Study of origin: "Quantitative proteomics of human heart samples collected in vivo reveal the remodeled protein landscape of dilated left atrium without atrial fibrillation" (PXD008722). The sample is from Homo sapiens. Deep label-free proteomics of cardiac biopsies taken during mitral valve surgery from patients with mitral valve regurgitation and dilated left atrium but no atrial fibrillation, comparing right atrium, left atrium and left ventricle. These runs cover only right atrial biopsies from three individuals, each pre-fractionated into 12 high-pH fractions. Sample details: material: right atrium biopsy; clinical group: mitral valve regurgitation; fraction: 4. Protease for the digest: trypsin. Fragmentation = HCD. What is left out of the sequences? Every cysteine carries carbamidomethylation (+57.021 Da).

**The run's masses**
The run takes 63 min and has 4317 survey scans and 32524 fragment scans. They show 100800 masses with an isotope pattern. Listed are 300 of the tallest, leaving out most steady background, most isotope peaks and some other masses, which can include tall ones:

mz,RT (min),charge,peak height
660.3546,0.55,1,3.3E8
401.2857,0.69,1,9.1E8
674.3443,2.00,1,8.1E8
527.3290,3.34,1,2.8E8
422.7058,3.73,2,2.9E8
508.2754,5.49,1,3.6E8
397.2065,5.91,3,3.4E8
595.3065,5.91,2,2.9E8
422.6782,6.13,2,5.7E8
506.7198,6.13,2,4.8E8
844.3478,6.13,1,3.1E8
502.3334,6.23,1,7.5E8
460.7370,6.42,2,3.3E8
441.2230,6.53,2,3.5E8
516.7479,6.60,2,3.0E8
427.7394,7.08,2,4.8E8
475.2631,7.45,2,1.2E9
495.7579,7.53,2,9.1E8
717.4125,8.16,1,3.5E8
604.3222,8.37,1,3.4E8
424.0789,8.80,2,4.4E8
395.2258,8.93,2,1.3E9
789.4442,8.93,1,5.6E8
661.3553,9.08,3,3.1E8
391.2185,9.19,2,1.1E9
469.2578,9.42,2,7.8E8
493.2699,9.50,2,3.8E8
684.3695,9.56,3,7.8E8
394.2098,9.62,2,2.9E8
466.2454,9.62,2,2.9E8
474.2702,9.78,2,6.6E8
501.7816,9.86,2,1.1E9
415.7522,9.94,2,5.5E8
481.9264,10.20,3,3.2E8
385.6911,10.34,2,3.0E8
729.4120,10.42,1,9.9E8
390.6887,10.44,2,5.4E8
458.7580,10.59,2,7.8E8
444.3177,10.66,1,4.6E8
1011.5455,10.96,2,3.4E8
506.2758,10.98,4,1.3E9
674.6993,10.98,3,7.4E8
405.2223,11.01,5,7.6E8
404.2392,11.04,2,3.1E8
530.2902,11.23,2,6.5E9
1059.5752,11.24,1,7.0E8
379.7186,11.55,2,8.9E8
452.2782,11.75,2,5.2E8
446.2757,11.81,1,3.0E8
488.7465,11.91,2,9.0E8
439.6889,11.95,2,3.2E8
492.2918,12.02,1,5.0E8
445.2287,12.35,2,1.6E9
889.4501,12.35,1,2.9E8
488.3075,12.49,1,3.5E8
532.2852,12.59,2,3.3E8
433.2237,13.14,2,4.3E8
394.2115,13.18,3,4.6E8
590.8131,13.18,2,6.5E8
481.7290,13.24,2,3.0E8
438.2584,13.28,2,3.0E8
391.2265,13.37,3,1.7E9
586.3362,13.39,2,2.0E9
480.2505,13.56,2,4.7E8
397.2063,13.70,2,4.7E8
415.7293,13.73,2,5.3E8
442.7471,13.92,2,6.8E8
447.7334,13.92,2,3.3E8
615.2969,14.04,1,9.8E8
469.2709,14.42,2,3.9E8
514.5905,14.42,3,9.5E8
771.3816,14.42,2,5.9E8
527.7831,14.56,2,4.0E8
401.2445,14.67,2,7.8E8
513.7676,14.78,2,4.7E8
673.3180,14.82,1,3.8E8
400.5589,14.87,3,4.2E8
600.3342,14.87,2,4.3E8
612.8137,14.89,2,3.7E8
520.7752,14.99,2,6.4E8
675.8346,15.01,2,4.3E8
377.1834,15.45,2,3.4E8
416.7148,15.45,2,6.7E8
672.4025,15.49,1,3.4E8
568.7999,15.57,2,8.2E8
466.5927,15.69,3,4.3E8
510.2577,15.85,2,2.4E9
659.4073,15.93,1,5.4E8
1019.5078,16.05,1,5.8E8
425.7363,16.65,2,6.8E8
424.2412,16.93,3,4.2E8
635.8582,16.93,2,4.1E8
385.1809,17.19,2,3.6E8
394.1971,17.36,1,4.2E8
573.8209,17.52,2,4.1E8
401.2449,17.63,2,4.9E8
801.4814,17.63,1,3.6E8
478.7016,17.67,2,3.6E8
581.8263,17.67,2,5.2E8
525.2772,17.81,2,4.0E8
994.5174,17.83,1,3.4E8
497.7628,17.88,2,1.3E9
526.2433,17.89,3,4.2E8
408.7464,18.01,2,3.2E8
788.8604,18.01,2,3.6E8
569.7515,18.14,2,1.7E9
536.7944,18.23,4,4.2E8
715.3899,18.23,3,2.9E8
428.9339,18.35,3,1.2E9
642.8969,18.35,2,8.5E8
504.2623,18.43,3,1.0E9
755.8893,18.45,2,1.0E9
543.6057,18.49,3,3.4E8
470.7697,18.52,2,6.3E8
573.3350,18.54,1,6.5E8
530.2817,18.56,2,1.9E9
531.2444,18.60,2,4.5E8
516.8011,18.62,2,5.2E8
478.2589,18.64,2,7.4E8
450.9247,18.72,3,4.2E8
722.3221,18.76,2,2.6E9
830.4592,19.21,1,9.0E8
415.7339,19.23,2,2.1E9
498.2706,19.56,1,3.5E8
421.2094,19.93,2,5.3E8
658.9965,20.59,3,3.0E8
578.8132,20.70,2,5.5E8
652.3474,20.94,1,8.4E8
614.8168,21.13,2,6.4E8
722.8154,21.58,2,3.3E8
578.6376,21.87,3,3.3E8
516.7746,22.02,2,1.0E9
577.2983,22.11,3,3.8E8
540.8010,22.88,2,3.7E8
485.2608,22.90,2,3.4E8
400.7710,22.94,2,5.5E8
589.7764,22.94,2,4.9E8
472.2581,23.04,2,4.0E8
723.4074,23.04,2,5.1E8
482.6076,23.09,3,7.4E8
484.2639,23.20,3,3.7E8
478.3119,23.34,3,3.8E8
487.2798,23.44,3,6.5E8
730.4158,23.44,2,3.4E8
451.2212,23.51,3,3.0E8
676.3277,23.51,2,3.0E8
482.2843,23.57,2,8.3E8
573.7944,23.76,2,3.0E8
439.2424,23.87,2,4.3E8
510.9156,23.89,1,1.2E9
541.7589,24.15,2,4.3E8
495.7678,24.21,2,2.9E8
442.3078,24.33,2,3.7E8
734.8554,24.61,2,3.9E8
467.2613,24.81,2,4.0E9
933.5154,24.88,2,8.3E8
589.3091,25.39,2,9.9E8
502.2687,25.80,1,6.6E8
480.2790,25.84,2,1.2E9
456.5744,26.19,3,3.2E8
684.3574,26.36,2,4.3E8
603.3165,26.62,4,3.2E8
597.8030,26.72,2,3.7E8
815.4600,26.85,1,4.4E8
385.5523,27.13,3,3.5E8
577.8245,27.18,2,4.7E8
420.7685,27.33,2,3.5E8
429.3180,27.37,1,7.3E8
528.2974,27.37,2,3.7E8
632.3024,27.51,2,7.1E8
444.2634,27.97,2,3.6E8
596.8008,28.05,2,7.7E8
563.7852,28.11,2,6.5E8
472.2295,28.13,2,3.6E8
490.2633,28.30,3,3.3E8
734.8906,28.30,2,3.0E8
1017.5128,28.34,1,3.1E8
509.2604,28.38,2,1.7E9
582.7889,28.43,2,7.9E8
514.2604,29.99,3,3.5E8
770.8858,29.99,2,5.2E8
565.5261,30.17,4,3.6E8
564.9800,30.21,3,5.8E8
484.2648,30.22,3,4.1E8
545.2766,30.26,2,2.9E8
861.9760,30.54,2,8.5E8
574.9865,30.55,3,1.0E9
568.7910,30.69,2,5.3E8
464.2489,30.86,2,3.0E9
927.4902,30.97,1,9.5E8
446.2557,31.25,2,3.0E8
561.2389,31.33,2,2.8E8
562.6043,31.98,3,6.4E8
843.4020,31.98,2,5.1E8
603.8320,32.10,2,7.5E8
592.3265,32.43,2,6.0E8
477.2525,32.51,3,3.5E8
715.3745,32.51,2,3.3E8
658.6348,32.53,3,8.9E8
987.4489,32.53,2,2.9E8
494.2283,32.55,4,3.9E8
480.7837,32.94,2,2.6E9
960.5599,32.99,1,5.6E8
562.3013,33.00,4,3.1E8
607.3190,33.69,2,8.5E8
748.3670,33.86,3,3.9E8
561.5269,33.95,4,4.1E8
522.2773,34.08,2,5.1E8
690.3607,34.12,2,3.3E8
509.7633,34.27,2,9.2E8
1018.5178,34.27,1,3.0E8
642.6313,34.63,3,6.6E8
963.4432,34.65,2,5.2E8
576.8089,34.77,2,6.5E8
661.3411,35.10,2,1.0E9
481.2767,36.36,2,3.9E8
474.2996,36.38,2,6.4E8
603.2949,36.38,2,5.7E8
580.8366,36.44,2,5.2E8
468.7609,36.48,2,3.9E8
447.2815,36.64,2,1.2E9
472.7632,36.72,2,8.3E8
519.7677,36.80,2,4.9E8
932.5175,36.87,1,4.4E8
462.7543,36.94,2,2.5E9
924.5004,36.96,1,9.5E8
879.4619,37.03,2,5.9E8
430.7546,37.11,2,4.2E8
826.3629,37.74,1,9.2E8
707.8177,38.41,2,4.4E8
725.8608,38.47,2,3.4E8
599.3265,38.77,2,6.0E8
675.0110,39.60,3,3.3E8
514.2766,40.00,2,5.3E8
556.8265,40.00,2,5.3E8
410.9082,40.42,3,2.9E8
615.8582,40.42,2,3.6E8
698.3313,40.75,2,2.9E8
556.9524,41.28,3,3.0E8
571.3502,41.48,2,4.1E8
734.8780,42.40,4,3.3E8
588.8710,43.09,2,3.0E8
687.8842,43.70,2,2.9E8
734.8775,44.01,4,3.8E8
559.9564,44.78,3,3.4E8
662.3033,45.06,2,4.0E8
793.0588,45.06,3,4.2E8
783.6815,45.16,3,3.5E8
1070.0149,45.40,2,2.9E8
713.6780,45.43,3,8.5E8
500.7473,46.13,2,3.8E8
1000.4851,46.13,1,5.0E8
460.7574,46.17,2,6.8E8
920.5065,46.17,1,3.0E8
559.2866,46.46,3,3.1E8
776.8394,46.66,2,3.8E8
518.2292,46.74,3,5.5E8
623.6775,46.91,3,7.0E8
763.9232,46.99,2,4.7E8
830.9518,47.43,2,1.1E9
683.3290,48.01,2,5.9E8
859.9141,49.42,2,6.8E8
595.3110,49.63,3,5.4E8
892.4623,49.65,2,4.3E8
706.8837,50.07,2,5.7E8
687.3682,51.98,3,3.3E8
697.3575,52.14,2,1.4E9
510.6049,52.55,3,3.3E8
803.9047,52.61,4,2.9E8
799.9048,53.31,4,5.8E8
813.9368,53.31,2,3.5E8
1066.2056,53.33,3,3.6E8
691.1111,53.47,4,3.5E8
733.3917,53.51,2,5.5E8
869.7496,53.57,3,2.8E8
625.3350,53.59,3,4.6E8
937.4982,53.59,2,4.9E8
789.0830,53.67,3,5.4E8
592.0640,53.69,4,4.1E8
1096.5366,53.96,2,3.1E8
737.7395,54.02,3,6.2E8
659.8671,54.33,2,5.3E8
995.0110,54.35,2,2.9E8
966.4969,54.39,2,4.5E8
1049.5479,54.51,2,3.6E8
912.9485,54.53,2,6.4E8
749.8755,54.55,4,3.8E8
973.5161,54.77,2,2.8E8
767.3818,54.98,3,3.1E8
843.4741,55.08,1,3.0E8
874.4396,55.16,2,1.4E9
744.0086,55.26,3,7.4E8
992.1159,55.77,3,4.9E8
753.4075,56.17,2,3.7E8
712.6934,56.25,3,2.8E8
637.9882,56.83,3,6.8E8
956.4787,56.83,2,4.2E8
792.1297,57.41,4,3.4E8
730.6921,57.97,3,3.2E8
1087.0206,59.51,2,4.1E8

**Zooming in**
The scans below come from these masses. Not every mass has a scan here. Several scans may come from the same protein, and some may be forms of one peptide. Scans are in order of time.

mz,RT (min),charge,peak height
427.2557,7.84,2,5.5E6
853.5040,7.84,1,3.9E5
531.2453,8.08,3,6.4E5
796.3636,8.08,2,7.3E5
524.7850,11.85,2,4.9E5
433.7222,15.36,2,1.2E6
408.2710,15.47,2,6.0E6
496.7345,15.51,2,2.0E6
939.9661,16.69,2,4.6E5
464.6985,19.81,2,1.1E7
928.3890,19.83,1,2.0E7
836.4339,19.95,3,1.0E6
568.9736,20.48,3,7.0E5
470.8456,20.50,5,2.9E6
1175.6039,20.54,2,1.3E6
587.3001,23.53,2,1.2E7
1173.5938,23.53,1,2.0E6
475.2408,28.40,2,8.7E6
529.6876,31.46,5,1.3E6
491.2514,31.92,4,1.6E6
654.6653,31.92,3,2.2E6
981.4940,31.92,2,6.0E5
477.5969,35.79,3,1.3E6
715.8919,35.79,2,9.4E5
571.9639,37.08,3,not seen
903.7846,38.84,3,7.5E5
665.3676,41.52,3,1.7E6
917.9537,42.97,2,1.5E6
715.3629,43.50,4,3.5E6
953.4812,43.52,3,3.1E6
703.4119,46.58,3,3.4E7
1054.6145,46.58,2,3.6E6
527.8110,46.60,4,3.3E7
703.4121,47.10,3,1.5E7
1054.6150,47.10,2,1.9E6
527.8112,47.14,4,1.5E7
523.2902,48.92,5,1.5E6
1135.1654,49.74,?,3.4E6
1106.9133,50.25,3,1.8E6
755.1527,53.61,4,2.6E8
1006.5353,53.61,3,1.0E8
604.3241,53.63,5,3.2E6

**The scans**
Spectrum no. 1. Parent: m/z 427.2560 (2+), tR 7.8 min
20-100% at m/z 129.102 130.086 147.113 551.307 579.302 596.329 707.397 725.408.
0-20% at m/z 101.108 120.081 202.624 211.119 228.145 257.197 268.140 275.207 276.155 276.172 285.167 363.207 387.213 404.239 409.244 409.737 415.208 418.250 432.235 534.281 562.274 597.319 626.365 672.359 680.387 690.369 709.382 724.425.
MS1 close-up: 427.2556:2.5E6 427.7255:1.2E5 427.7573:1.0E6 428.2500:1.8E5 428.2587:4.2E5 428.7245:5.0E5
Peptide: ARGFFKK
Confidence: 99%
From: Pyruvate kinase PKM (PKM, P14618)
Explained peaks: 147.113 is y1, 275.207 is y2, 626.365 is y5, 228.145 is b2, 285.167 is b3, 432.235 is b4, 579.302 is b5, 707.397 is b6, 129.102 is y1-H2O, 130.086 is y1-NH3, 257.197 is y2-H2O, 211.119 is b2-NH3, 268.140 is b3-NH3, 415.208 is b4-NH3, 562.274 is b5-NH3, 690.369 is b6-NH3, 404.239 is a4, 551.307 is a5, 418.250 is precursor-H2O++, 276.172 is int FK, 101.108 is imm(K), 120.081 is imm(F)

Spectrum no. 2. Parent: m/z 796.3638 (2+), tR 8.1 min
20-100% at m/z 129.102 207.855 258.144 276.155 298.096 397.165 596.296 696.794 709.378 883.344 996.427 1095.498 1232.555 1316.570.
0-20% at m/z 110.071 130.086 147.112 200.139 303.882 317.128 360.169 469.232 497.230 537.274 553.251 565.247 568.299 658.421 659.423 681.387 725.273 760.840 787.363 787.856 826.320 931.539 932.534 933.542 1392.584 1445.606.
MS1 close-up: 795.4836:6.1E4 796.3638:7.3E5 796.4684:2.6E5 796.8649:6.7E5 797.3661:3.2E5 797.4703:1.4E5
Peptide: AKCHVIGTCSSDEK
Confidence: 99%
From: Prostaglandin reductase 3 (PTGR3, Q8N4Q0)
Explained peaks: 147.112 is y1, 276.155 is y2, 565.247 is y5, 725.273 is y6, 826.320 is y7, 883.344 is y8, 996.427 is y9, 1095.498 is y10, 1232.555 is y11, 1392.584 is y12, 696.794 is y12++, 760.840 is y13++, 200.139 is b2, 360.169 is b3, 497.230 is b4, 596.296 is b5, 709.378 is b6, 1316.570 is b12, 1445.606 is b13, 129.102 is y1-H2O, 130.086 is y1-NH3, 258.144 is y2-H2O, 469.232 is a4, 568.299 is a5, 681.387 is a6, 787.363 is precursor-H2O++, 787.856 is precursor-NH3++, 298.096 is int CH, 397.165 is int CHV, 110.071 is imm(H)

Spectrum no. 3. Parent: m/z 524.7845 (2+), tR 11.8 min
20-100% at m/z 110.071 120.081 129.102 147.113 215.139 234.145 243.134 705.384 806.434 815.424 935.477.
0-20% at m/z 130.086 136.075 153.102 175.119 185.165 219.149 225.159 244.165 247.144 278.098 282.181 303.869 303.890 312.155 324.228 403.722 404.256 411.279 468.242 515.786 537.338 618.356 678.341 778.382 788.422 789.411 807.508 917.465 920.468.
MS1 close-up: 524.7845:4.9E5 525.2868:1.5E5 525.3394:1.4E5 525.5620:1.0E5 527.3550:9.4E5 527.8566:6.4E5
Peptide: IETSLRDSK
Confidence: 99%
From: ELMO domain-containing protein 1 (ELMOD1, Q8N336)
Explained peaks: 147.113 is y1, 234.145 is y2, 618.356 is y5, 705.384 is y6, 806.434 is y7, 403.722 is y7++, 935.477 is y8, 468.242 is y8++, 243.134 is b2, 815.424 is b7, 129.102 is y1-H2O, 130.086 is y1-NH3, 788.422 is y7-H2O, 789.411 is y7-NH3, 917.465 is y8-H2O, 215.139 is a2

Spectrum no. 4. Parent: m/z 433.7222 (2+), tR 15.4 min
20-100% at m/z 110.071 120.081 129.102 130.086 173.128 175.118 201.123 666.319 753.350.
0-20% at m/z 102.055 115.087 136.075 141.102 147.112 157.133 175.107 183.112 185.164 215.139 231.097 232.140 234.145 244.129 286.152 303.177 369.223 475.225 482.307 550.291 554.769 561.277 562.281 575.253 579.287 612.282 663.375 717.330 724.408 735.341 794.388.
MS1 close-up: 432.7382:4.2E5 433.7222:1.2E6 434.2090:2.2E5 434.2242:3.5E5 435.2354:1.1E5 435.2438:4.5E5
Peptide: ISSFEQR
Confidence: 95%
From: Myopalladin (MYPN, Q86TC9)
Explained peaks: 175.118 is y1, 303.177 is y2, 579.287 is y4, 666.319 is y5, 753.350 is y6, 201.123 is b2, 286.152 is y2-NH3, 561.277 is y4-H2O, 735.341 is y6-H2O, 183.112 is b2-H2O, 173.128 is a2, 102.055 is imm(E), 120.081 is imm(F)

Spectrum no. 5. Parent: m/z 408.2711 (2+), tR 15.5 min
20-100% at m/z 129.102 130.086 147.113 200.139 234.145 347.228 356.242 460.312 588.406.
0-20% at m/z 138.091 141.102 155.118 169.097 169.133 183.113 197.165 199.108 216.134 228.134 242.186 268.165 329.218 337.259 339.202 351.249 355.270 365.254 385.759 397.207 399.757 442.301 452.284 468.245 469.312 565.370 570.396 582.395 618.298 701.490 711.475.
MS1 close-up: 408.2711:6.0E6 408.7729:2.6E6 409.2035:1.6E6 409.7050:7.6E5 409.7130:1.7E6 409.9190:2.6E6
Peptide: NIKIISK
Confidence: 99%
From: Pyruvate kinase PKM (PKM, P14618)
Explained peaks: 147.113 is y1, 234.145 is y2, 347.228 is y3, 460.312 is y4, 588.406 is y5, 701.490 is y6, 351.249 is y6++, 228.134 is b2, 469.312 is b4, 582.395 is b5, 129.102 is y1-H2O, 130.086 is y1-NH3, 216.134 is y2-H2O, 329.218 is y3-H2O, 442.301 is y4-H2O, 570.396 is y5-H2O, 339.202 is b3-NH3, 452.284 is b4-NH3, 565.370 is b5-NH3, 200.139 is a2, 399.757 is precursor-NH3++, 242.186 is int IK, 355.270 is int IKI

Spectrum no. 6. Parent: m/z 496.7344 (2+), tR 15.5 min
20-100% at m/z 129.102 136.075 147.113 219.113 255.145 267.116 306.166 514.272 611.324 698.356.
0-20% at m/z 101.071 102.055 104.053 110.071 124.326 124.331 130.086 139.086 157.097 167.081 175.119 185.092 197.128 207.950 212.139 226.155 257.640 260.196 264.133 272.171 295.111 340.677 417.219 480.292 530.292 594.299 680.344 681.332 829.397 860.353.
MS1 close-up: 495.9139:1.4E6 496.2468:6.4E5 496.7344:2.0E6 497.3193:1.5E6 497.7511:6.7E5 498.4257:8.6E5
Peptide: YMSPPAGNR
Confidence: 99%
From: Cadherin-5 (CDH5, P33151)
Explained peaks: 175.119 is y1, 417.219 is y4, 514.272 is y5, 257.640 is y5++, 611.324 is y6, 306.166 is y6++, 698.356 is y7, 829.397 is y8, 295.111 is b2, 594.299 is y6-NH3, 680.344 is y7-H2O, 681.332 is y7-NH3, 340.677 is y7-H2O++, 267.116 is a2, 157.097 is int SP-CO, 167.081 is int SP-H2O, 185.092 is int SP, 104.053 is imm(M), 136.075 is imm(Y)

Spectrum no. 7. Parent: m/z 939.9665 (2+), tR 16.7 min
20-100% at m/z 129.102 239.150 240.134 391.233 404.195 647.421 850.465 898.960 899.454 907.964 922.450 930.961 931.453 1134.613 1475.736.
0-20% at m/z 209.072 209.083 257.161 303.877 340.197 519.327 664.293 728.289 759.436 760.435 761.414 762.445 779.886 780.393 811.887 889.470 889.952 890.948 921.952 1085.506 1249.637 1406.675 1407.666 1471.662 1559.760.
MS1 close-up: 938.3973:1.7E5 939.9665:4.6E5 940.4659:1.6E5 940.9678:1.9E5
Peptide: QKM[+15.9949]PEDGLSDDKKPFK
Confidence: 99%
From: Caldesmon (CALD1, Q05682)
Explained peaks: 391.233 is y3, 519.327 is y4, 647.421 is y5, 762.445 is y6, 1134.613 is y10, 1249.637 is y11, 1475.736 is y13, 811.887 is y14++, 257.161 is b2, 404.195 is b3, 129.102 is y1-H2O, 779.886 is y14-CH4SO++, 239.150 is b2-H2O, 240.134 is b2-NH3, 340.197 is b3-CH4SO, 728.289 is b6-NH3, 1471.662 is b13-NH3, 907.964 is precursor-CH4SO++, 930.961 is precursor-H2O++, 931.453 is precursor-NH3++, 780.393 is y14-CH4SO++ 13C

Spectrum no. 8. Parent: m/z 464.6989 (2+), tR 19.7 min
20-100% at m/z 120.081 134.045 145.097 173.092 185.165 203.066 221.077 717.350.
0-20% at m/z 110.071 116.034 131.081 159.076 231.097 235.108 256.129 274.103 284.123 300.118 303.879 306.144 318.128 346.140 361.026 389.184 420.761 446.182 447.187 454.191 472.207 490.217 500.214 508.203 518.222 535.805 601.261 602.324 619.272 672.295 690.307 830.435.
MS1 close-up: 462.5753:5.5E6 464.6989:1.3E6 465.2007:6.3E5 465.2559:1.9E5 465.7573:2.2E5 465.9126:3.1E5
Peptide: TATESFASD
Confidence: 99%
From: Pyruvate kinase PKM (PKM, P14618)
Explained peaks: 134.045 is y1, 221.077 is y2, 173.092 is b2, 490.217 is b5, 116.034 is y1-H2O, 203.066 is y2-H2O, 274.103 is y3-H2O, 508.203 is y5-H2O, 256.129 is b3-H2O, 472.207 is b5-H2O, 619.272 is b6-H2O, 690.307 is b7-H2O, 145.097 is a2, 131.081 is int AS-CO, 159.076 is int AS, 231.097 is int TE, 235.108 is int SF, 300.118 is int TES-H2O, 306.144 is int SFA, 318.128 is int TES, 120.081 is imm(F)

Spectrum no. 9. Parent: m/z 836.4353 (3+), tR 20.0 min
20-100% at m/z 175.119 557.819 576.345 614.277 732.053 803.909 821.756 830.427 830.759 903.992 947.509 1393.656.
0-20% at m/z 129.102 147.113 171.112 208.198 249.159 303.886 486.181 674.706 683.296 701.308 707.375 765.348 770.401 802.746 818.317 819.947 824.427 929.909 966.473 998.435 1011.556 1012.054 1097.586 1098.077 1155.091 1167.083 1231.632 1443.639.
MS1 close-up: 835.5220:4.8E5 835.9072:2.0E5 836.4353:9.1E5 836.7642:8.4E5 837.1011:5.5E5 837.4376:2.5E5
Peptide: TPDGN[+0.9840]KSPAPKPSDLRPGDVSSKR
Confidence: 85%
Other possibilities: something unlisted [15%]
From: Caldesmon (CALD1, Q05682)
Explained peaks: 175.119 is y1, 576.345 is y5, 557.819 is y10++, 707.375 is y13++, 819.947 is y15++, 903.992 is y17++, 947.509 is y18++, 1011.556 is y19++, 1097.586 is y21++, 732.053 is y21+++, 1155.091 is y22++, 770.401 is y22+++, 802.746 is y23+++, 486.181 is b5, 614.277 is b6, 701.308 is b7, 1393.656 is b14, 966.473 is b19++, 1167.083 is b23++, 683.296 is b7-H2O, 171.112 is a2, 830.427 is precursor-H2O+++, 830.759 is precursor-NH3+++, 1012.054 is y19++ 13C

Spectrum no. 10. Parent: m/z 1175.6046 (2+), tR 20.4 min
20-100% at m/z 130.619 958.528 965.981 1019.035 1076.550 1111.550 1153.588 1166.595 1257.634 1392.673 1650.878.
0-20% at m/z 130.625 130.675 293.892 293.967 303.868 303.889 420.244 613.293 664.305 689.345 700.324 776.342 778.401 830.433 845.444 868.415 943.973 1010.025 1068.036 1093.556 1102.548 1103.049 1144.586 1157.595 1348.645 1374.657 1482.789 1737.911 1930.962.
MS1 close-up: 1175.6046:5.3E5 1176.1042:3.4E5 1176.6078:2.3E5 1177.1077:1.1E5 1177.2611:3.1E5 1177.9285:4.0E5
Peptide: TPDGNKSPAPKPSDLRPGDVSSK
Confidence: 99%
From: Caldesmon (CALD1, Q05682)
Explained peaks: 420.244 is y4, 689.345 is y7, 845.444 is y8, 958.528 is y9, 1257.634 is y12, 1482.789 is y14, 1650.878 is y16, 1737.911 is y17, 1019.035 is y20++, 1076.550 is y21++, 613.293 is b6, 700.324 is b7, 868.415 is b9, 1093.556 is b11, 1392.673 is b14, 1930.962 is b19, 965.981 is b19++, 1102.548 is b22++, 1010.025 is y20-H2O++, 1068.036 is y21-NH3++, 1374.657 is b14-H2O, 1166.595 is precursor-H2O++, 1103.049 is b22++ 13C

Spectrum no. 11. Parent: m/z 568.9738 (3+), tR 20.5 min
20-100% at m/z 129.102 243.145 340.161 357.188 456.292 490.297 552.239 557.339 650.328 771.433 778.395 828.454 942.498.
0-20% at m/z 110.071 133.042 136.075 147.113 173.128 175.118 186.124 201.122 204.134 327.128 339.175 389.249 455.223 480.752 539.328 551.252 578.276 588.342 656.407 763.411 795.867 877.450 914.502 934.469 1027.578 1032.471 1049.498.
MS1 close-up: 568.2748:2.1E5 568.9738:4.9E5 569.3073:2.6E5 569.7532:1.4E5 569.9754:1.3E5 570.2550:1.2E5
Peptide: SRVITVDGNICTGKGK
Confidence: 99%
From: NADH dehydrogenase [ubiquinone] 1 alpha subcomplex subunit 10, mitochondrial (NDUFA10, O95299)
Explained peaks: 147.113 is y1, 204.134 is y2, 389.249 is y4, 490.297 is y5, 650.328 is y6, 763.411 is y7, 877.450 is y8, 934.469 is y9, 1049.498 is y10, 456.292 is b4, 557.339 is b5, 656.407 is b6, 771.433 is b7, 828.454 is b8, 942.498 is b9, 129.102 is y1-H2O, 186.124 is y2-H2O, 1032.471 is y10-NH3, 539.328 is b5-H2O, 914.502 is a9, 173.128 is int TV-CO, 201.122 is int TV, 243.145 is int GKG, 133.042 is imm(C(cam))

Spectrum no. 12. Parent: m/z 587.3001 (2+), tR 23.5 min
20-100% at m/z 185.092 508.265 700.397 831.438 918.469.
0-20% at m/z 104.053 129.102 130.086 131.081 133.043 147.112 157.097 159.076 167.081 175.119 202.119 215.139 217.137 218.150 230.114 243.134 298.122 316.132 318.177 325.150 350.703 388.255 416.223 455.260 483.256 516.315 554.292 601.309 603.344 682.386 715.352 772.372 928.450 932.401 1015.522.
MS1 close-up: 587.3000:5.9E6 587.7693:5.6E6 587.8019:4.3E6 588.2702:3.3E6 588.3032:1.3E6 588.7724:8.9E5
Peptide: SAPSMPSQGLAK
Confidence: 99%
From: Myopalladin (MYPN, Q86TC9)
Explained peaks: 147.112 is y1, 218.150 is y2, 388.255 is y4, 516.315 is y5, 603.344 is y6, 700.397 is y7, 350.703 is y7++, 831.438 is y8, 416.223 is y8++, 918.469 is y9, 1015.522 is y10, 508.265 is y10++, 159.076 is b2, 129.102 is y1-H2O, 130.086 is y1-NH3, 682.386 is y7-H2O, 325.150 is b4-H2O, 131.081 is a2, 157.097 is int PS-CO, 167.081 is int PS-H2O, 185.092 is int PS, 298.122 is int PSM-H2O, 316.132 is int PSM, 483.256 is int PSQGL, 554.292 is int PSQGLA, 104.053 is imm(M)
Probably mixed in: LECGGGPWGNK, 2+, precursor 587.77. Ions: 243.134 is b2, 318.177 is y3, 601.309 is y5, 715.352 is y7, 772.372 is y8, 932.401 is y9

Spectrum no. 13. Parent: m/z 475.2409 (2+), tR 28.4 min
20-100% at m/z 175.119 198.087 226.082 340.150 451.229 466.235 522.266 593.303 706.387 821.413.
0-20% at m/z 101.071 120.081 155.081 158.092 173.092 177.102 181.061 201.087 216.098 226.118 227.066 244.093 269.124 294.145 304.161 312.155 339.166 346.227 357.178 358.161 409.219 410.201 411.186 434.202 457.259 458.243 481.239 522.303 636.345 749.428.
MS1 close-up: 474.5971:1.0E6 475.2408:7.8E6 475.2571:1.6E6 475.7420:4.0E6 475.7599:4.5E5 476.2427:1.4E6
Peptide: QDLAAFER
Confidence: 99%
From: D-2-hydroxyglutarate dehydrogenase, mitochondrial (D2HGDH, Q8N465)
Explained peaks: 175.119 is y1, 304.161 is y2, 451.229 is y3, 522.266 is y4, 593.303 is y5, 706.387 is y6, 821.413 is y7, 244.093 is b2, 357.178 is b3, 158.092 is y1-NH3, 434.202 is y3-NH3, 226.082 is b2-H2O, 227.066 is b2-NH3, 339.166 is b3-H2O, 340.150 is b3-NH3, 410.201 is b4-H2O, 411.186 is b4-NH3, 481.239 is b5-H2O, 101.071 is a1, 216.098 is a2, 466.235 is precursor-H2O++, 120.081 is imm(F)

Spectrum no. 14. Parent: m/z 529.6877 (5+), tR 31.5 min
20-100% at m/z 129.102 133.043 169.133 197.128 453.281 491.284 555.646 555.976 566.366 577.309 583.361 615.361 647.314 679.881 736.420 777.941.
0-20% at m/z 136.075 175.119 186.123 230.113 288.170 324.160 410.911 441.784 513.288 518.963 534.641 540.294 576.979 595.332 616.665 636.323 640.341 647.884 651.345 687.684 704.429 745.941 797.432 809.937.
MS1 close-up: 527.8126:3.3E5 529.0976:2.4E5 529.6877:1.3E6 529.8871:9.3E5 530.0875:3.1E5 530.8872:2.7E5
Peptide: AGKPVICATQM[+15.9949]LESM[+15.9949]IKKPRPTR
Confidence: 90%
From: Pyruvate kinase PKM (PKM, P14618)
Explained peaks: 175.119 is y1, 441.784 is y7++, 615.361 is y10++, 679.881 is y11++, 736.420 is y12++, 491.284 is y12+++, 809.937 is y13++, 540.294 is y13+++, 616.665 is y15+++, 640.341 is y16+++, 453.281 is b5, 566.366 is b6, 797.432 is b8, 583.361 is y10-CH4SO++, 647.884 is y11-CH4SO++, 777.941 is y13-CH4SO++, 133.043 is imm(C(cam))

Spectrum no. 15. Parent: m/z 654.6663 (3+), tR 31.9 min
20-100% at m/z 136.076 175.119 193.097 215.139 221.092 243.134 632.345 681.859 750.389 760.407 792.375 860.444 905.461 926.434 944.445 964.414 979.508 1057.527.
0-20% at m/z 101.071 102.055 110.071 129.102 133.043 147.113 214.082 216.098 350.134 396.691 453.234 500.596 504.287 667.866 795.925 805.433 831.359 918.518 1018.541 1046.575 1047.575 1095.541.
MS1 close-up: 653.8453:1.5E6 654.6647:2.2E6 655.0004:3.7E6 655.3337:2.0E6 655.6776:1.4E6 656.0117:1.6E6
Peptide: GYELHGSSLLICQSNKR
Confidence: 99%
From: Sushi repeat-containing protein SRPX (SRPX, P78539)
Explained peaks: 175.119 is y1, 504.287 is y4, 632.345 is y5, 792.375 is y6, 396.691 is y6++, 905.461 is y7, 453.234 is y7++, 1018.541 is y8, 681.859 is y12++, 750.389 is y13++, 221.092 is b2, 350.134 is b3, 831.359 is b8, 944.445 is b9, 1057.527 is b10, 926.434 is b9-H2O, 193.097 is a2, 215.139 is int EL-CO, 216.098 is int QS, 243.134 is int EL, 101.071 is imm(Q), 102.055 is imm(E), 110.071 is imm(H), 133.043 is imm(C(cam)), 136.076 is imm(Y)

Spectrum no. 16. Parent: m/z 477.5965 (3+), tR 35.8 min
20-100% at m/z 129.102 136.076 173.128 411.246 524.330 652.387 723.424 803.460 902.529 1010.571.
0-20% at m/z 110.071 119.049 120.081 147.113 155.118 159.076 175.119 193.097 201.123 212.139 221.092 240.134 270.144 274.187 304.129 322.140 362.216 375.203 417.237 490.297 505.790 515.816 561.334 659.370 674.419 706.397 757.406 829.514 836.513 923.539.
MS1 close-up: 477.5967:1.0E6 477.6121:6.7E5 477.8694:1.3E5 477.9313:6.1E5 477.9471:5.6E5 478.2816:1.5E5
Peptide: YGTVSSIAQLHVR
Confidence: 99%
From: Myopalladin (MYPN, Q86TC9)
Explained peaks: 175.119 is y1, 274.187 is y2, 411.246 is y3, 524.330 is y4, 652.387 is y5, 723.424 is y6, 362.216 is y6++, 836.513 is y7, 923.539 is y8, 1010.571 is y9, 505.790 is y9++, 221.092 is b2, 322.140 is b3, 706.397 is y6-NH3, 304.129 is b3-H2O, 193.097 is a2, 159.076 is int GT, 173.128 is int TV-CO, 201.123 is int TV, 110.071 is imm(H), 136.076 is imm(Y)

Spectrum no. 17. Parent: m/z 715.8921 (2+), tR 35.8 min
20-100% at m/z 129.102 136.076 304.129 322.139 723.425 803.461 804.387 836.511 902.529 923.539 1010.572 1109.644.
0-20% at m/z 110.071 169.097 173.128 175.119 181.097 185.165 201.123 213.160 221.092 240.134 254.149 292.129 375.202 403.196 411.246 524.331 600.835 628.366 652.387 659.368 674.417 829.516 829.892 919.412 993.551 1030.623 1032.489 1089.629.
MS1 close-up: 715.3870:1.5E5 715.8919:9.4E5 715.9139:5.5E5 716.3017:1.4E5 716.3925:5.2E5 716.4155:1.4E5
The same neutral mass as scan 16, in a different charge state and at about the same time. Recurring here: that scan's y1, y3, y4, y5, y6, y7, y8 and y9.
Peptide: YGTVSSIAQLHVR
Confidence: 99%
From: Myopalladin (MYPN, Q86TC9)
Explained peaks: 175.119 is y1, 411.246 is y3, 524.331 is y4, 652.387 is y5, 723.425 is y6, 836.511 is y7, 923.539 is y8, 1010.572 is y9, 1109.644 is y10, 221.092 is b2, 322.139 is b3, 993.551 is y9-NH3, 304.129 is b3-H2O, 403.196 is b4-H2O, 173.128 is int TV-CO, 201.123 is int TV, 110.071 is imm(H), 136.076 is imm(Y)

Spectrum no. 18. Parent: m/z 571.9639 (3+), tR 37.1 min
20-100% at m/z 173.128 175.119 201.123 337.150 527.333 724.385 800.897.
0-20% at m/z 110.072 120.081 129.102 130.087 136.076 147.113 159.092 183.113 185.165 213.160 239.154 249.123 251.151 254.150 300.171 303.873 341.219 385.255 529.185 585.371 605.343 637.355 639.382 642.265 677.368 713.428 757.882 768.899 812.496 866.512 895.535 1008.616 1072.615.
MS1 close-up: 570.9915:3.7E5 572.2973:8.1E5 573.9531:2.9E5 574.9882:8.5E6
Peptide: ISCSGHLM[+15.9949]VQSLPIR
Confidence: 99%
From: Myopalladin (MYPN, Q86TC9)
Explained peaks: 175.119 is y1, 385.255 is y3, 585.371 is y5, 713.428 is y6, 812.496 is y7, 1072.615 is y9, 605.343 is y10++, 677.368 is y12++, 800.897 is y14++, 201.123 is b2, 642.265 is b6, 895.535 is y8-CH4SO, 1008.616 is y9-CH4SO, 768.899 is y14-CH4SO++, 183.113 is b2-H2O, 173.128 is a2, 251.151 is int HL, 110.072 is imm(H)

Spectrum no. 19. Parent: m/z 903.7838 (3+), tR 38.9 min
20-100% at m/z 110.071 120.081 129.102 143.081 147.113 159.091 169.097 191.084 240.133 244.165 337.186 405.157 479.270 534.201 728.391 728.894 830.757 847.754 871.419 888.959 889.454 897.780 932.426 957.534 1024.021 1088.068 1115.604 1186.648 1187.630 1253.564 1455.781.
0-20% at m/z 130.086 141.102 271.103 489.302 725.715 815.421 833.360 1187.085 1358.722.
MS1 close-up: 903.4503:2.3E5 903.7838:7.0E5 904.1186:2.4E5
Peptide: SMWEKGNVFSSPTAAGTPNKETAGLK at M+1
Confidence: 99%
From: Caldesmon (CALD1, Q05682)
Explained peaks: 147.113 is y1, 489.302 is y5, 957.534 is y9, 479.270 is y9++, 1115.604 is y11, 1186.648 is y12, 1358.722 is y14, 1455.781 is y15, 728.391 is y15++, 815.421 is y17++, 888.959 is y18++, 1024.021 is y21++, 1088.068 is y22++, 830.757 is y24+++, 405.157 is b3, 534.201 is b4, 833.360 is b7, 932.426 is b8, 1253.564 is b11, 129.102 is y1-H2O, 130.086 is y1-NH3, 191.084 is a2, 897.780 is precursor-NH3+++, 143.081 is int AA, 120.081 is imm(F), 159.091 is imm(W), 728.894 is y15++ 13C, 889.454 is y18++ 13C

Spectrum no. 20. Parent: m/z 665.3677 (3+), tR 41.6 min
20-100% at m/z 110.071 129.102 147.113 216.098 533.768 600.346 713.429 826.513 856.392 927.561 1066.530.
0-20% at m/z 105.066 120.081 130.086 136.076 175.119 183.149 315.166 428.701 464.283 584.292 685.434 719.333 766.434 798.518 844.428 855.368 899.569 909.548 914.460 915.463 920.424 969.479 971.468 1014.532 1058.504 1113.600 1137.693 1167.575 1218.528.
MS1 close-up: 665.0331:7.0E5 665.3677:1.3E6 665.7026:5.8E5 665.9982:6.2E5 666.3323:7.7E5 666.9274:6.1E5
Peptide: SRIVSGIITPIHEQWEK at M+1
Confidence: 99%
From: Proteasome inhibitor PI31 subunit (PSMF1, Q92530)
Explained peaks: 147.113 is y1, 719.333 is y5, 856.392 is y6, 428.701 is y6++, 969.479 is y7, 1066.530 is y8, 533.768 is y8++, 1167.575 is y9, 584.292 is y9++, 600.346 is b6, 713.429 is b7, 826.513 is b8, 927.561 is b9, 464.283 is b9++, 1137.693 is b11, 766.434 is b14++, 129.102 is y1-H2O, 130.086 is y1-NH3, 909.548 is b9-H2O, 685.434 is a7, 798.518 is a8, 899.569 is a9, 110.071 is imm(H)

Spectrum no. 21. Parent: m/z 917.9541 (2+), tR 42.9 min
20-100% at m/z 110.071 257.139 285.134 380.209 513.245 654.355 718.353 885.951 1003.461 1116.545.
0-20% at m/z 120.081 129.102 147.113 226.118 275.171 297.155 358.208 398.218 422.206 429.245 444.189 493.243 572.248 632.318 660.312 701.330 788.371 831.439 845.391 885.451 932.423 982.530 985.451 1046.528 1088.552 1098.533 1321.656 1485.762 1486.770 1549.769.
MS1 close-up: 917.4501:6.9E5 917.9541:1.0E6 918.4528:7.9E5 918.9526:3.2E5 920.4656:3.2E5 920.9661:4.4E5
Peptide: HFLDFQGSAIPQAM[+15.9949]QK at M+1
Confidence: 99%
From: Prostaglandin reductase 3 (PTGR3, Q8N4Q0)
Explained peaks: 147.113 is y1, 275.171 is y2, 422.206 is y3, 493.243 is y4, 718.353 is y6, 831.439 is y7, 1046.528 is y10, 1321.656 is y12, 1549.769 is y14, 285.134 is b2, 398.218 is b3, 513.245 is b4, 660.312 is b5, 788.371 is b6, 845.391 is b7, 932.423 is b8, 1003.461 is b9, 1116.545 is b10, 129.102 is y1-H2O, 358.208 is y3-CH4SO, 429.245 is y4-CH4SO, 654.355 is y6-CH4SO, 701.330 is y6-NH3, 885.451 is y8-NH3, 982.530 is y10-CH4SO, 1485.762 is y14-CH4SO, 380.209 is b3-H2O, 985.451 is b9-H2O, 1098.533 is b10-H2O, 257.139 is a2, 632.318 is a5, 1088.552 is a10, 226.118 is int PQ, 297.155 is int PQA, 444.189 is int PQAM[+15.9949], 572.248 is int PQAM[+15.9949]Q, 110.071 is imm(H), 120.081 is imm(F), 1486.770 is y14-CH4SO 13C

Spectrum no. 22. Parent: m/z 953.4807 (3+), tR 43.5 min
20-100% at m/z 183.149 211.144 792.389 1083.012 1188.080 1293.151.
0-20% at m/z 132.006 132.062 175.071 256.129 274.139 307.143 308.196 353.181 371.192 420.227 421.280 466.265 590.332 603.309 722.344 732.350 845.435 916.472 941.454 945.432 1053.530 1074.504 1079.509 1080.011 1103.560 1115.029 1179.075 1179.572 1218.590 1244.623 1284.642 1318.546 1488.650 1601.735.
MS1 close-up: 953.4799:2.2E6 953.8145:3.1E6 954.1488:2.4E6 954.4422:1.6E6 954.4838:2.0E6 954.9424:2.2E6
Peptide: SSVPIPIPADTRDNEVNHALEQQEAK
Confidence: 90%
From: Myopalladin (MYPN, Q86TC9)
Explained peaks: 603.309 is y5, 732.350 is y6, 845.435 is y7, 916.472 is y8, 1053.530 is y9, 941.454 is y16++, 1083.012 is y19++, 1188.080 is y21++, 1244.623 is y22++, 1293.151 is y23++, 175.071 is b2, 274.139 is b3, 371.192 is b4, 1074.504 is y19-NH3++, 1179.075 is y21-H2O++, 1179.572 is y21-NH3++, 1284.642 is y23-NH3++, 256.129 is b3-H2O, 353.181 is b4-H2O, 466.265 is b5-H2O, 183.149 is int PI-CO, 211.144 is int PI, 308.196 is int PIP, 421.280 is int PIPI

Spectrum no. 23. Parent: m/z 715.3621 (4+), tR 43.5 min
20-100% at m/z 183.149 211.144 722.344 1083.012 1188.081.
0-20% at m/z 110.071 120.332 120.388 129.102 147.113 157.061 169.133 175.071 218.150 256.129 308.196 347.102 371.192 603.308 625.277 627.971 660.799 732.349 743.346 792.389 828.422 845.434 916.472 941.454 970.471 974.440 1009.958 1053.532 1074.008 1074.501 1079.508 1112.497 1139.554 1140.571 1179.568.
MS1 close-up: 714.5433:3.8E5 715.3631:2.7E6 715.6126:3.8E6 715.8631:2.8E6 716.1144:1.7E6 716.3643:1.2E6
The same neutral mass as scan 22, in a different charge state and at about the same time. Shared peaks include that scan's y5, y6, y7, y8, y9, y16++, y19++ and y21++.
Peptide: SSVPIPIPADTRDNEVNHALEQQEAK
Confidence: 99%
From: Myopalladin (MYPN, Q86TC9)
Explained peaks: 147.113 is y1, 218.150 is y2, 603.308 is y5, 732.349 is y6, 845.434 is y7, 916.472 is y8, 1053.532 is y9, 941.454 is y16++, 627.971 is y16+++, 1083.012 is y19++, 722.344 is y19+++, 1139.554 is y20++, 1188.081 is y21++, 792.389 is y21+++, 175.071 is b2, 371.192 is b4, 129.102 is y1-H2O, 1074.008 is y19-H2O++, 1074.501 is y19-NH3++, 1179.568 is y21-NH3++, 157.061 is b2-H2O, 256.129 is b3-H2O, 183.149 is int PI-CO, 211.144 is int PI, 308.196 is int PIP, 110.071 is imm(H)

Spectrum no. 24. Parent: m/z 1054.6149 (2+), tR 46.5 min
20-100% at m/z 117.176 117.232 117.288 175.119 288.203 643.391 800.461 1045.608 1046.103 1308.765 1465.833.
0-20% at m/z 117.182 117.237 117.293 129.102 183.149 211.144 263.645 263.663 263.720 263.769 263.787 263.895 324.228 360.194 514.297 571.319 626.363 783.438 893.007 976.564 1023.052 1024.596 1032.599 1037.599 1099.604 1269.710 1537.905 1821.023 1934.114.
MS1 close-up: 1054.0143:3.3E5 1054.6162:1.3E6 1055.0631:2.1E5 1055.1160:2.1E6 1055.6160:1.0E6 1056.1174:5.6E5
Peptide: PILYRPVAVALDTKGPEIR
Confidence: 99%
From: Pyruvate kinase PKM (PKM, P14618)
Explained peaks: 175.119 is y1, 288.203 is y2, 514.297 is y4, 571.319 is y5, 800.461 is y7, 1099.604 is y10, 1269.710 is y12, 1465.833 is y14, 893.007 is y16++, 211.144 is b2, 324.228 is b3, 643.391 is b5, 1308.765 is b12, 1537.905 is b14, 1821.023 is b17, 1934.114 is b18, 783.438 is y7-NH3, 626.363 is b5-NH3, 183.149 is a2, 1045.608 is precursor-H2O++, 1046.103 is precursor-NH3++

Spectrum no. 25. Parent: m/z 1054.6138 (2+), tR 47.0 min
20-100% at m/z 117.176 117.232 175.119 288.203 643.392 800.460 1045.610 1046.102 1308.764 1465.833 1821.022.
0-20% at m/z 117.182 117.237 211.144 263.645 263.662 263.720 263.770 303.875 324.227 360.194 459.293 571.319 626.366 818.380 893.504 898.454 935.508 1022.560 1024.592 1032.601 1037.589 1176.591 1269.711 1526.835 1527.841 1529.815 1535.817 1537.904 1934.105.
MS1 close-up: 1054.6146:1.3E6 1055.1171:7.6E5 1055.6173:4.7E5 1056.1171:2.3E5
Same precursor as scan 24. Recurring here: that scan's b17, b18, y1, y2, y5, y7, y12 and y14.
Peptide: PILYRPVAVALDTKGPEIR
Confidence: 90%
From: Pyruvate kinase PKM (PKM, P14618)
Explained peaks: 175.119 is y1, 288.203 is y2, 571.319 is y5, 800.460 is y7, 1269.711 is y12, 1465.833 is y14, 211.144 is b2, 324.227 is b3, 643.392 is b5, 1308.764 is b12, 1537.904 is b14, 1821.022 is b17, 1934.105 is b18, 898.454 is y8-NH3, 626.366 is b5-NH3, 1045.610 is precursor-H2O++, 1046.102 is precursor-NH3++

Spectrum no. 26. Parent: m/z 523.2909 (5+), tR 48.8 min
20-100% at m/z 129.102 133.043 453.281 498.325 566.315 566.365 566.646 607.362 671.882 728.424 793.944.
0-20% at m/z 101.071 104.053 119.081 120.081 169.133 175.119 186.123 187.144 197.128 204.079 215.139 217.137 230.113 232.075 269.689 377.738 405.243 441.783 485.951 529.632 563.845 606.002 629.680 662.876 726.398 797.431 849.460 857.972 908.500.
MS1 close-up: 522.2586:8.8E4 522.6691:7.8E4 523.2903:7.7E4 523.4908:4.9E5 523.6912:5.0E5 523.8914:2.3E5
Against scan 14, this peptide measures about 31.98 Da lighter. Shared peaks include scan 14's b5, b6, b8, y1 and y7++. Shifted by that mass, divided by the ion's charge: that scan's y13++ to 793.944, y13+++ to 529.632, y15+++ to 606.002, y16+++ to 629.680.
Peptide: AGKPVICATQMLESMIKKPRPTR
Confidence: 99%
From: Pyruvate kinase PKM (PKM, P14618)
Explained peaks: 175.119 is y1, 377.738 is y6++, 441.783 is y7++, 498.325 is y8++, 563.845 is y9++, 607.362 is y10++, 405.243 is y10+++, 671.882 is y11++, 728.424 is y12++, 485.951 is y12+++, 793.944 is y13++, 529.632 is y13+++, 857.972 is y14++, 908.500 is y15++, 606.002 is y15+++, 629.680 is y16+++, 453.281 is b5, 566.365 is b6, 726.398 is b7, 797.431 is b8, 662.876 is y11-H2O++, 849.460 is y14-NH3++, 120.081 is b3-H2O++, 101.071 is a2, 169.133 is int PV-CO, 186.123 is int GK, 197.128 is int PV, 204.079 is int CA-CO, 230.113 is int TQ, 232.075 is int CA, 104.053 is imm(M), 133.043 is imm(C(cam))

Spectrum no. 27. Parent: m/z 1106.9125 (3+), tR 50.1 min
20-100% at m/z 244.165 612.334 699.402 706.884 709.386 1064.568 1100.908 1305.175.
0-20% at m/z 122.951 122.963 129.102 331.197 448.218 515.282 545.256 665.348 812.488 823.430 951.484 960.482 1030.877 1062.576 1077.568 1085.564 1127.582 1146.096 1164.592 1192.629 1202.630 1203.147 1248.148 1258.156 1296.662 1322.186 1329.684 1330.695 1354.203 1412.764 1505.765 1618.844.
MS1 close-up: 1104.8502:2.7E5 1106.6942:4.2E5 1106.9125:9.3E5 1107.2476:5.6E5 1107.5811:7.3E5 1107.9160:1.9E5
Peptide: LDSTQLQQLHNQVLLEQHQLQNPPPSSPK at M+1
Confidence: 99%
From: Myopalladin (MYPN, Q86TC9)
Explained peaks: 244.165 is y2, 331.197 is y3, 515.282 is y5, 612.334 is y6, 709.386 is y7, 823.430 is y8, 951.484 is y9, 1064.568 is y10, 1192.629 is y11, 1329.684 is y12, 665.348 is y12++, 1077.568 is y19++, 1146.096 is y20++, 1202.630 is y21++, 1330.695 is y23++, 545.256 is b5, 1164.592 is b10, 1505.765 is b13, 1618.844 is b14, 1127.582 is b19++, 1248.148 is b21++, 1305.175 is b22++, 129.102 is y1-H2O, 1258.156 is y22-NH3++, 1322.186 is y23-NH3++, 1296.662 is b22-NH3++, 1100.908 is precursor-NH3+++

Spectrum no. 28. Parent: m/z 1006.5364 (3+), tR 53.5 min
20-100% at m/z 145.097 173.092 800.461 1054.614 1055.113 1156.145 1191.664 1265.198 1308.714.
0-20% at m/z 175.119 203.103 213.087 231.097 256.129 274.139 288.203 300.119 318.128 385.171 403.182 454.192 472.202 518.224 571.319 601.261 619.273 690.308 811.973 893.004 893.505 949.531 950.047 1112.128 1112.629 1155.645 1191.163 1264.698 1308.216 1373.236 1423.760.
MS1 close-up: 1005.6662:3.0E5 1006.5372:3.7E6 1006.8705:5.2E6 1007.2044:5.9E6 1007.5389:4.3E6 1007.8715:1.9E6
Relative to scan 24, the neutral mass is about 909.37 Da heavier. Shared peaks include that scan's y1, y2, y5, y7 and y16++.
Peptide: TATESFASDPILYRPVAVALDTKGPEIR
Confidence: 99%
From: Pyruvate kinase PKM (PKM, P14618)
Explained peaks: 175.119 is y1, 288.203 is y2, 571.319 is y5, 800.461 is y7, 893.004 is y16++, 1054.614 is y19++, 1112.128 is y20++, 1155.645 is y21++, 1191.163 is y22++, 1264.698 is y23++, 1308.216 is y24++, 173.092 is b2, 274.139 is b3, 403.182 is b4, 256.129 is b3-H2O, 385.171 is b4-H2O, 472.202 is b5-H2O, 619.273 is b6-H2O, 690.308 is b7-H2O, 145.097 is a2, 203.103 is int TE-CO, 213.087 is int DP, 231.097 is int TE, 300.119 is int SDP, 318.128 is int TES, 893.505 is y16++ 13C, 1055.113 is y19++ 13C, 1112.629 is y20++ 13C, 1156.145 is y21++ 13C

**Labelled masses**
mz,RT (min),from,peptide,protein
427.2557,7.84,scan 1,ARGFFKK,PKM
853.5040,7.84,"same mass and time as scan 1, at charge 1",ARGFFKK,PKM
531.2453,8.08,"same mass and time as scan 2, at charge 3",AKCHVIGTCSSDEK,PTGR3
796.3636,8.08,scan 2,AKCHVIGTCSSDEK,PTGR3
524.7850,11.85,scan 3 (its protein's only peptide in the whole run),IETSLRDSK,ELMOD1 (rests on one peptide)
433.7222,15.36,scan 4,ISSFEQR,MYPN
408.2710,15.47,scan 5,NIKIISK,PKM
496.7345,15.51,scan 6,YMSPPAGNR,CDH5
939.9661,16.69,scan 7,QKM[+15.9949]PEDGLSDDKKPFK,CALD1
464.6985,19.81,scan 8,TATESFASD,PKM
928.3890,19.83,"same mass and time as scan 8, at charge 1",TATESFASD,PKM
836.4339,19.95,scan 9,TPDGN[+0.9840]KSPAPKPSDLRPGDVSSKR,CALD1
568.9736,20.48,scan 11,SRVITVDGNICTGKGK,NDUFA10
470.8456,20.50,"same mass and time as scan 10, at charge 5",TPDGNKSPAPKPSDLRPGDVSSK,CALD1
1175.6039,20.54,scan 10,TPDGNKSPAPKPSDLRPGDVSSK,CALD1
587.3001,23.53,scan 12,SAPSMPSQGLAK,MYPN
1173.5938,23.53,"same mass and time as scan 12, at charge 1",SAPSMPSQGLAK,MYPN
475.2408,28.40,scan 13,QDLAAFER,D2HGDH
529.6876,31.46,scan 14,AGKPVICATQM[+15.9949]LESM[+15.9949]IKKPRPTR,PKM
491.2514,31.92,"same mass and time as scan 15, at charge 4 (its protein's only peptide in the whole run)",GYELHGSSLLICQSNKR,SRPX (rests on one peptide)
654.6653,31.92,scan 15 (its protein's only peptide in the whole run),GYELHGSSLLICQSNKR,SRPX (rests on one peptide)
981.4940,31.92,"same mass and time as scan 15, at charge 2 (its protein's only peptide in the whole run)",GYELHGSSLLICQSNKR,SRPX (rests on one peptide)
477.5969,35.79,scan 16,YGTVSSIAQLHVR,MYPN
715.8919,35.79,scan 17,YGTVSSIAQLHVR,MYPN
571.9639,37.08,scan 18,ISCSGHLM[+15.9949]VQSLPIR,MYPN
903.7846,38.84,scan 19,SMWEKGNVFSSPTAAGTPNKETAGLK at M+1,CALD1
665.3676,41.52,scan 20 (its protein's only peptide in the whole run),SRIVSGIITPIHEQWEK at M+1,PSMF1 (rests on one peptide)
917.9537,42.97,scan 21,HFLDFQGSAIPQAM[+15.9949]QK at M+1,PTGR3
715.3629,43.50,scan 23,SSVPIPIPADTRDNEVNHALEQQEAK,MYPN
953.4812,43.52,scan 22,SSVPIPIPADTRDNEVNHALEQQEAK,MYPN
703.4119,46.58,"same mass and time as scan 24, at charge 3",PILYRPVAVALDTKGPEIR,PKM
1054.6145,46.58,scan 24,PILYRPVAVALDTKGPEIR,PKM
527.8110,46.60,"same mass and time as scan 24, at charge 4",PILYRPVAVALDTKGPEIR,PKM
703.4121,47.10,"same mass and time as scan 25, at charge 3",PILYRPVAVALDTKGPEIR,PKM
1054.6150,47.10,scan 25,PILYRPVAVALDTKGPEIR,PKM
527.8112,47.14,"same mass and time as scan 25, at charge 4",PILYRPVAVALDTKGPEIR,PKM
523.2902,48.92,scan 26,AGKPVICATQMLESMIKKPRPTR,PKM
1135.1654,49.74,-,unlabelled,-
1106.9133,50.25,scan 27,LDSTQLQQLHNQVLLEQHQLQNPPPSSPK at M+1,MYPN
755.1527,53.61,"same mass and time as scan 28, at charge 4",TATESFASDPILYRPVAVALDTKGPEIR,PKM
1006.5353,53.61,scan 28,TATESFASDPILYRPVAVALDTKGPEIR,PKM
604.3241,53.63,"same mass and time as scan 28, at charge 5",TATESFASDPILYRPVAVALDTKGPEIR,PKM

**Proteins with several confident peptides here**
- Scans 1, 5, 8, 14, 24, 25, 26 and 28: 6 peptides of Pyruvate kinase PKM (PKM, P14618). These scans cover residues 93-120, 264-270, 320-342 and 499-505 of its 531 residues.
- Scans 2 and 21: 2 peptides of Prostaglandin reductase 3 (PTGR3, Q8N4Q0). These scans cover residues 20-35 and 196-209 of its 377 residues.
- Scans 4, 12, 16, 17, 18, 22, 23 and 27: 6 peptides of Myopalladin (MYPN, Q86TC9). These scans cover residues 209-234, 521-533, 658-686, 851-862, 905-911 and 1028-1042 of its 1320 residues.
- Scans 7, 9, 10 and 19: 4 peptides of Caldesmon (CALD1, Q05682). These scans cover residues 620-635, 714-739 and 753-776 of its 793 residues.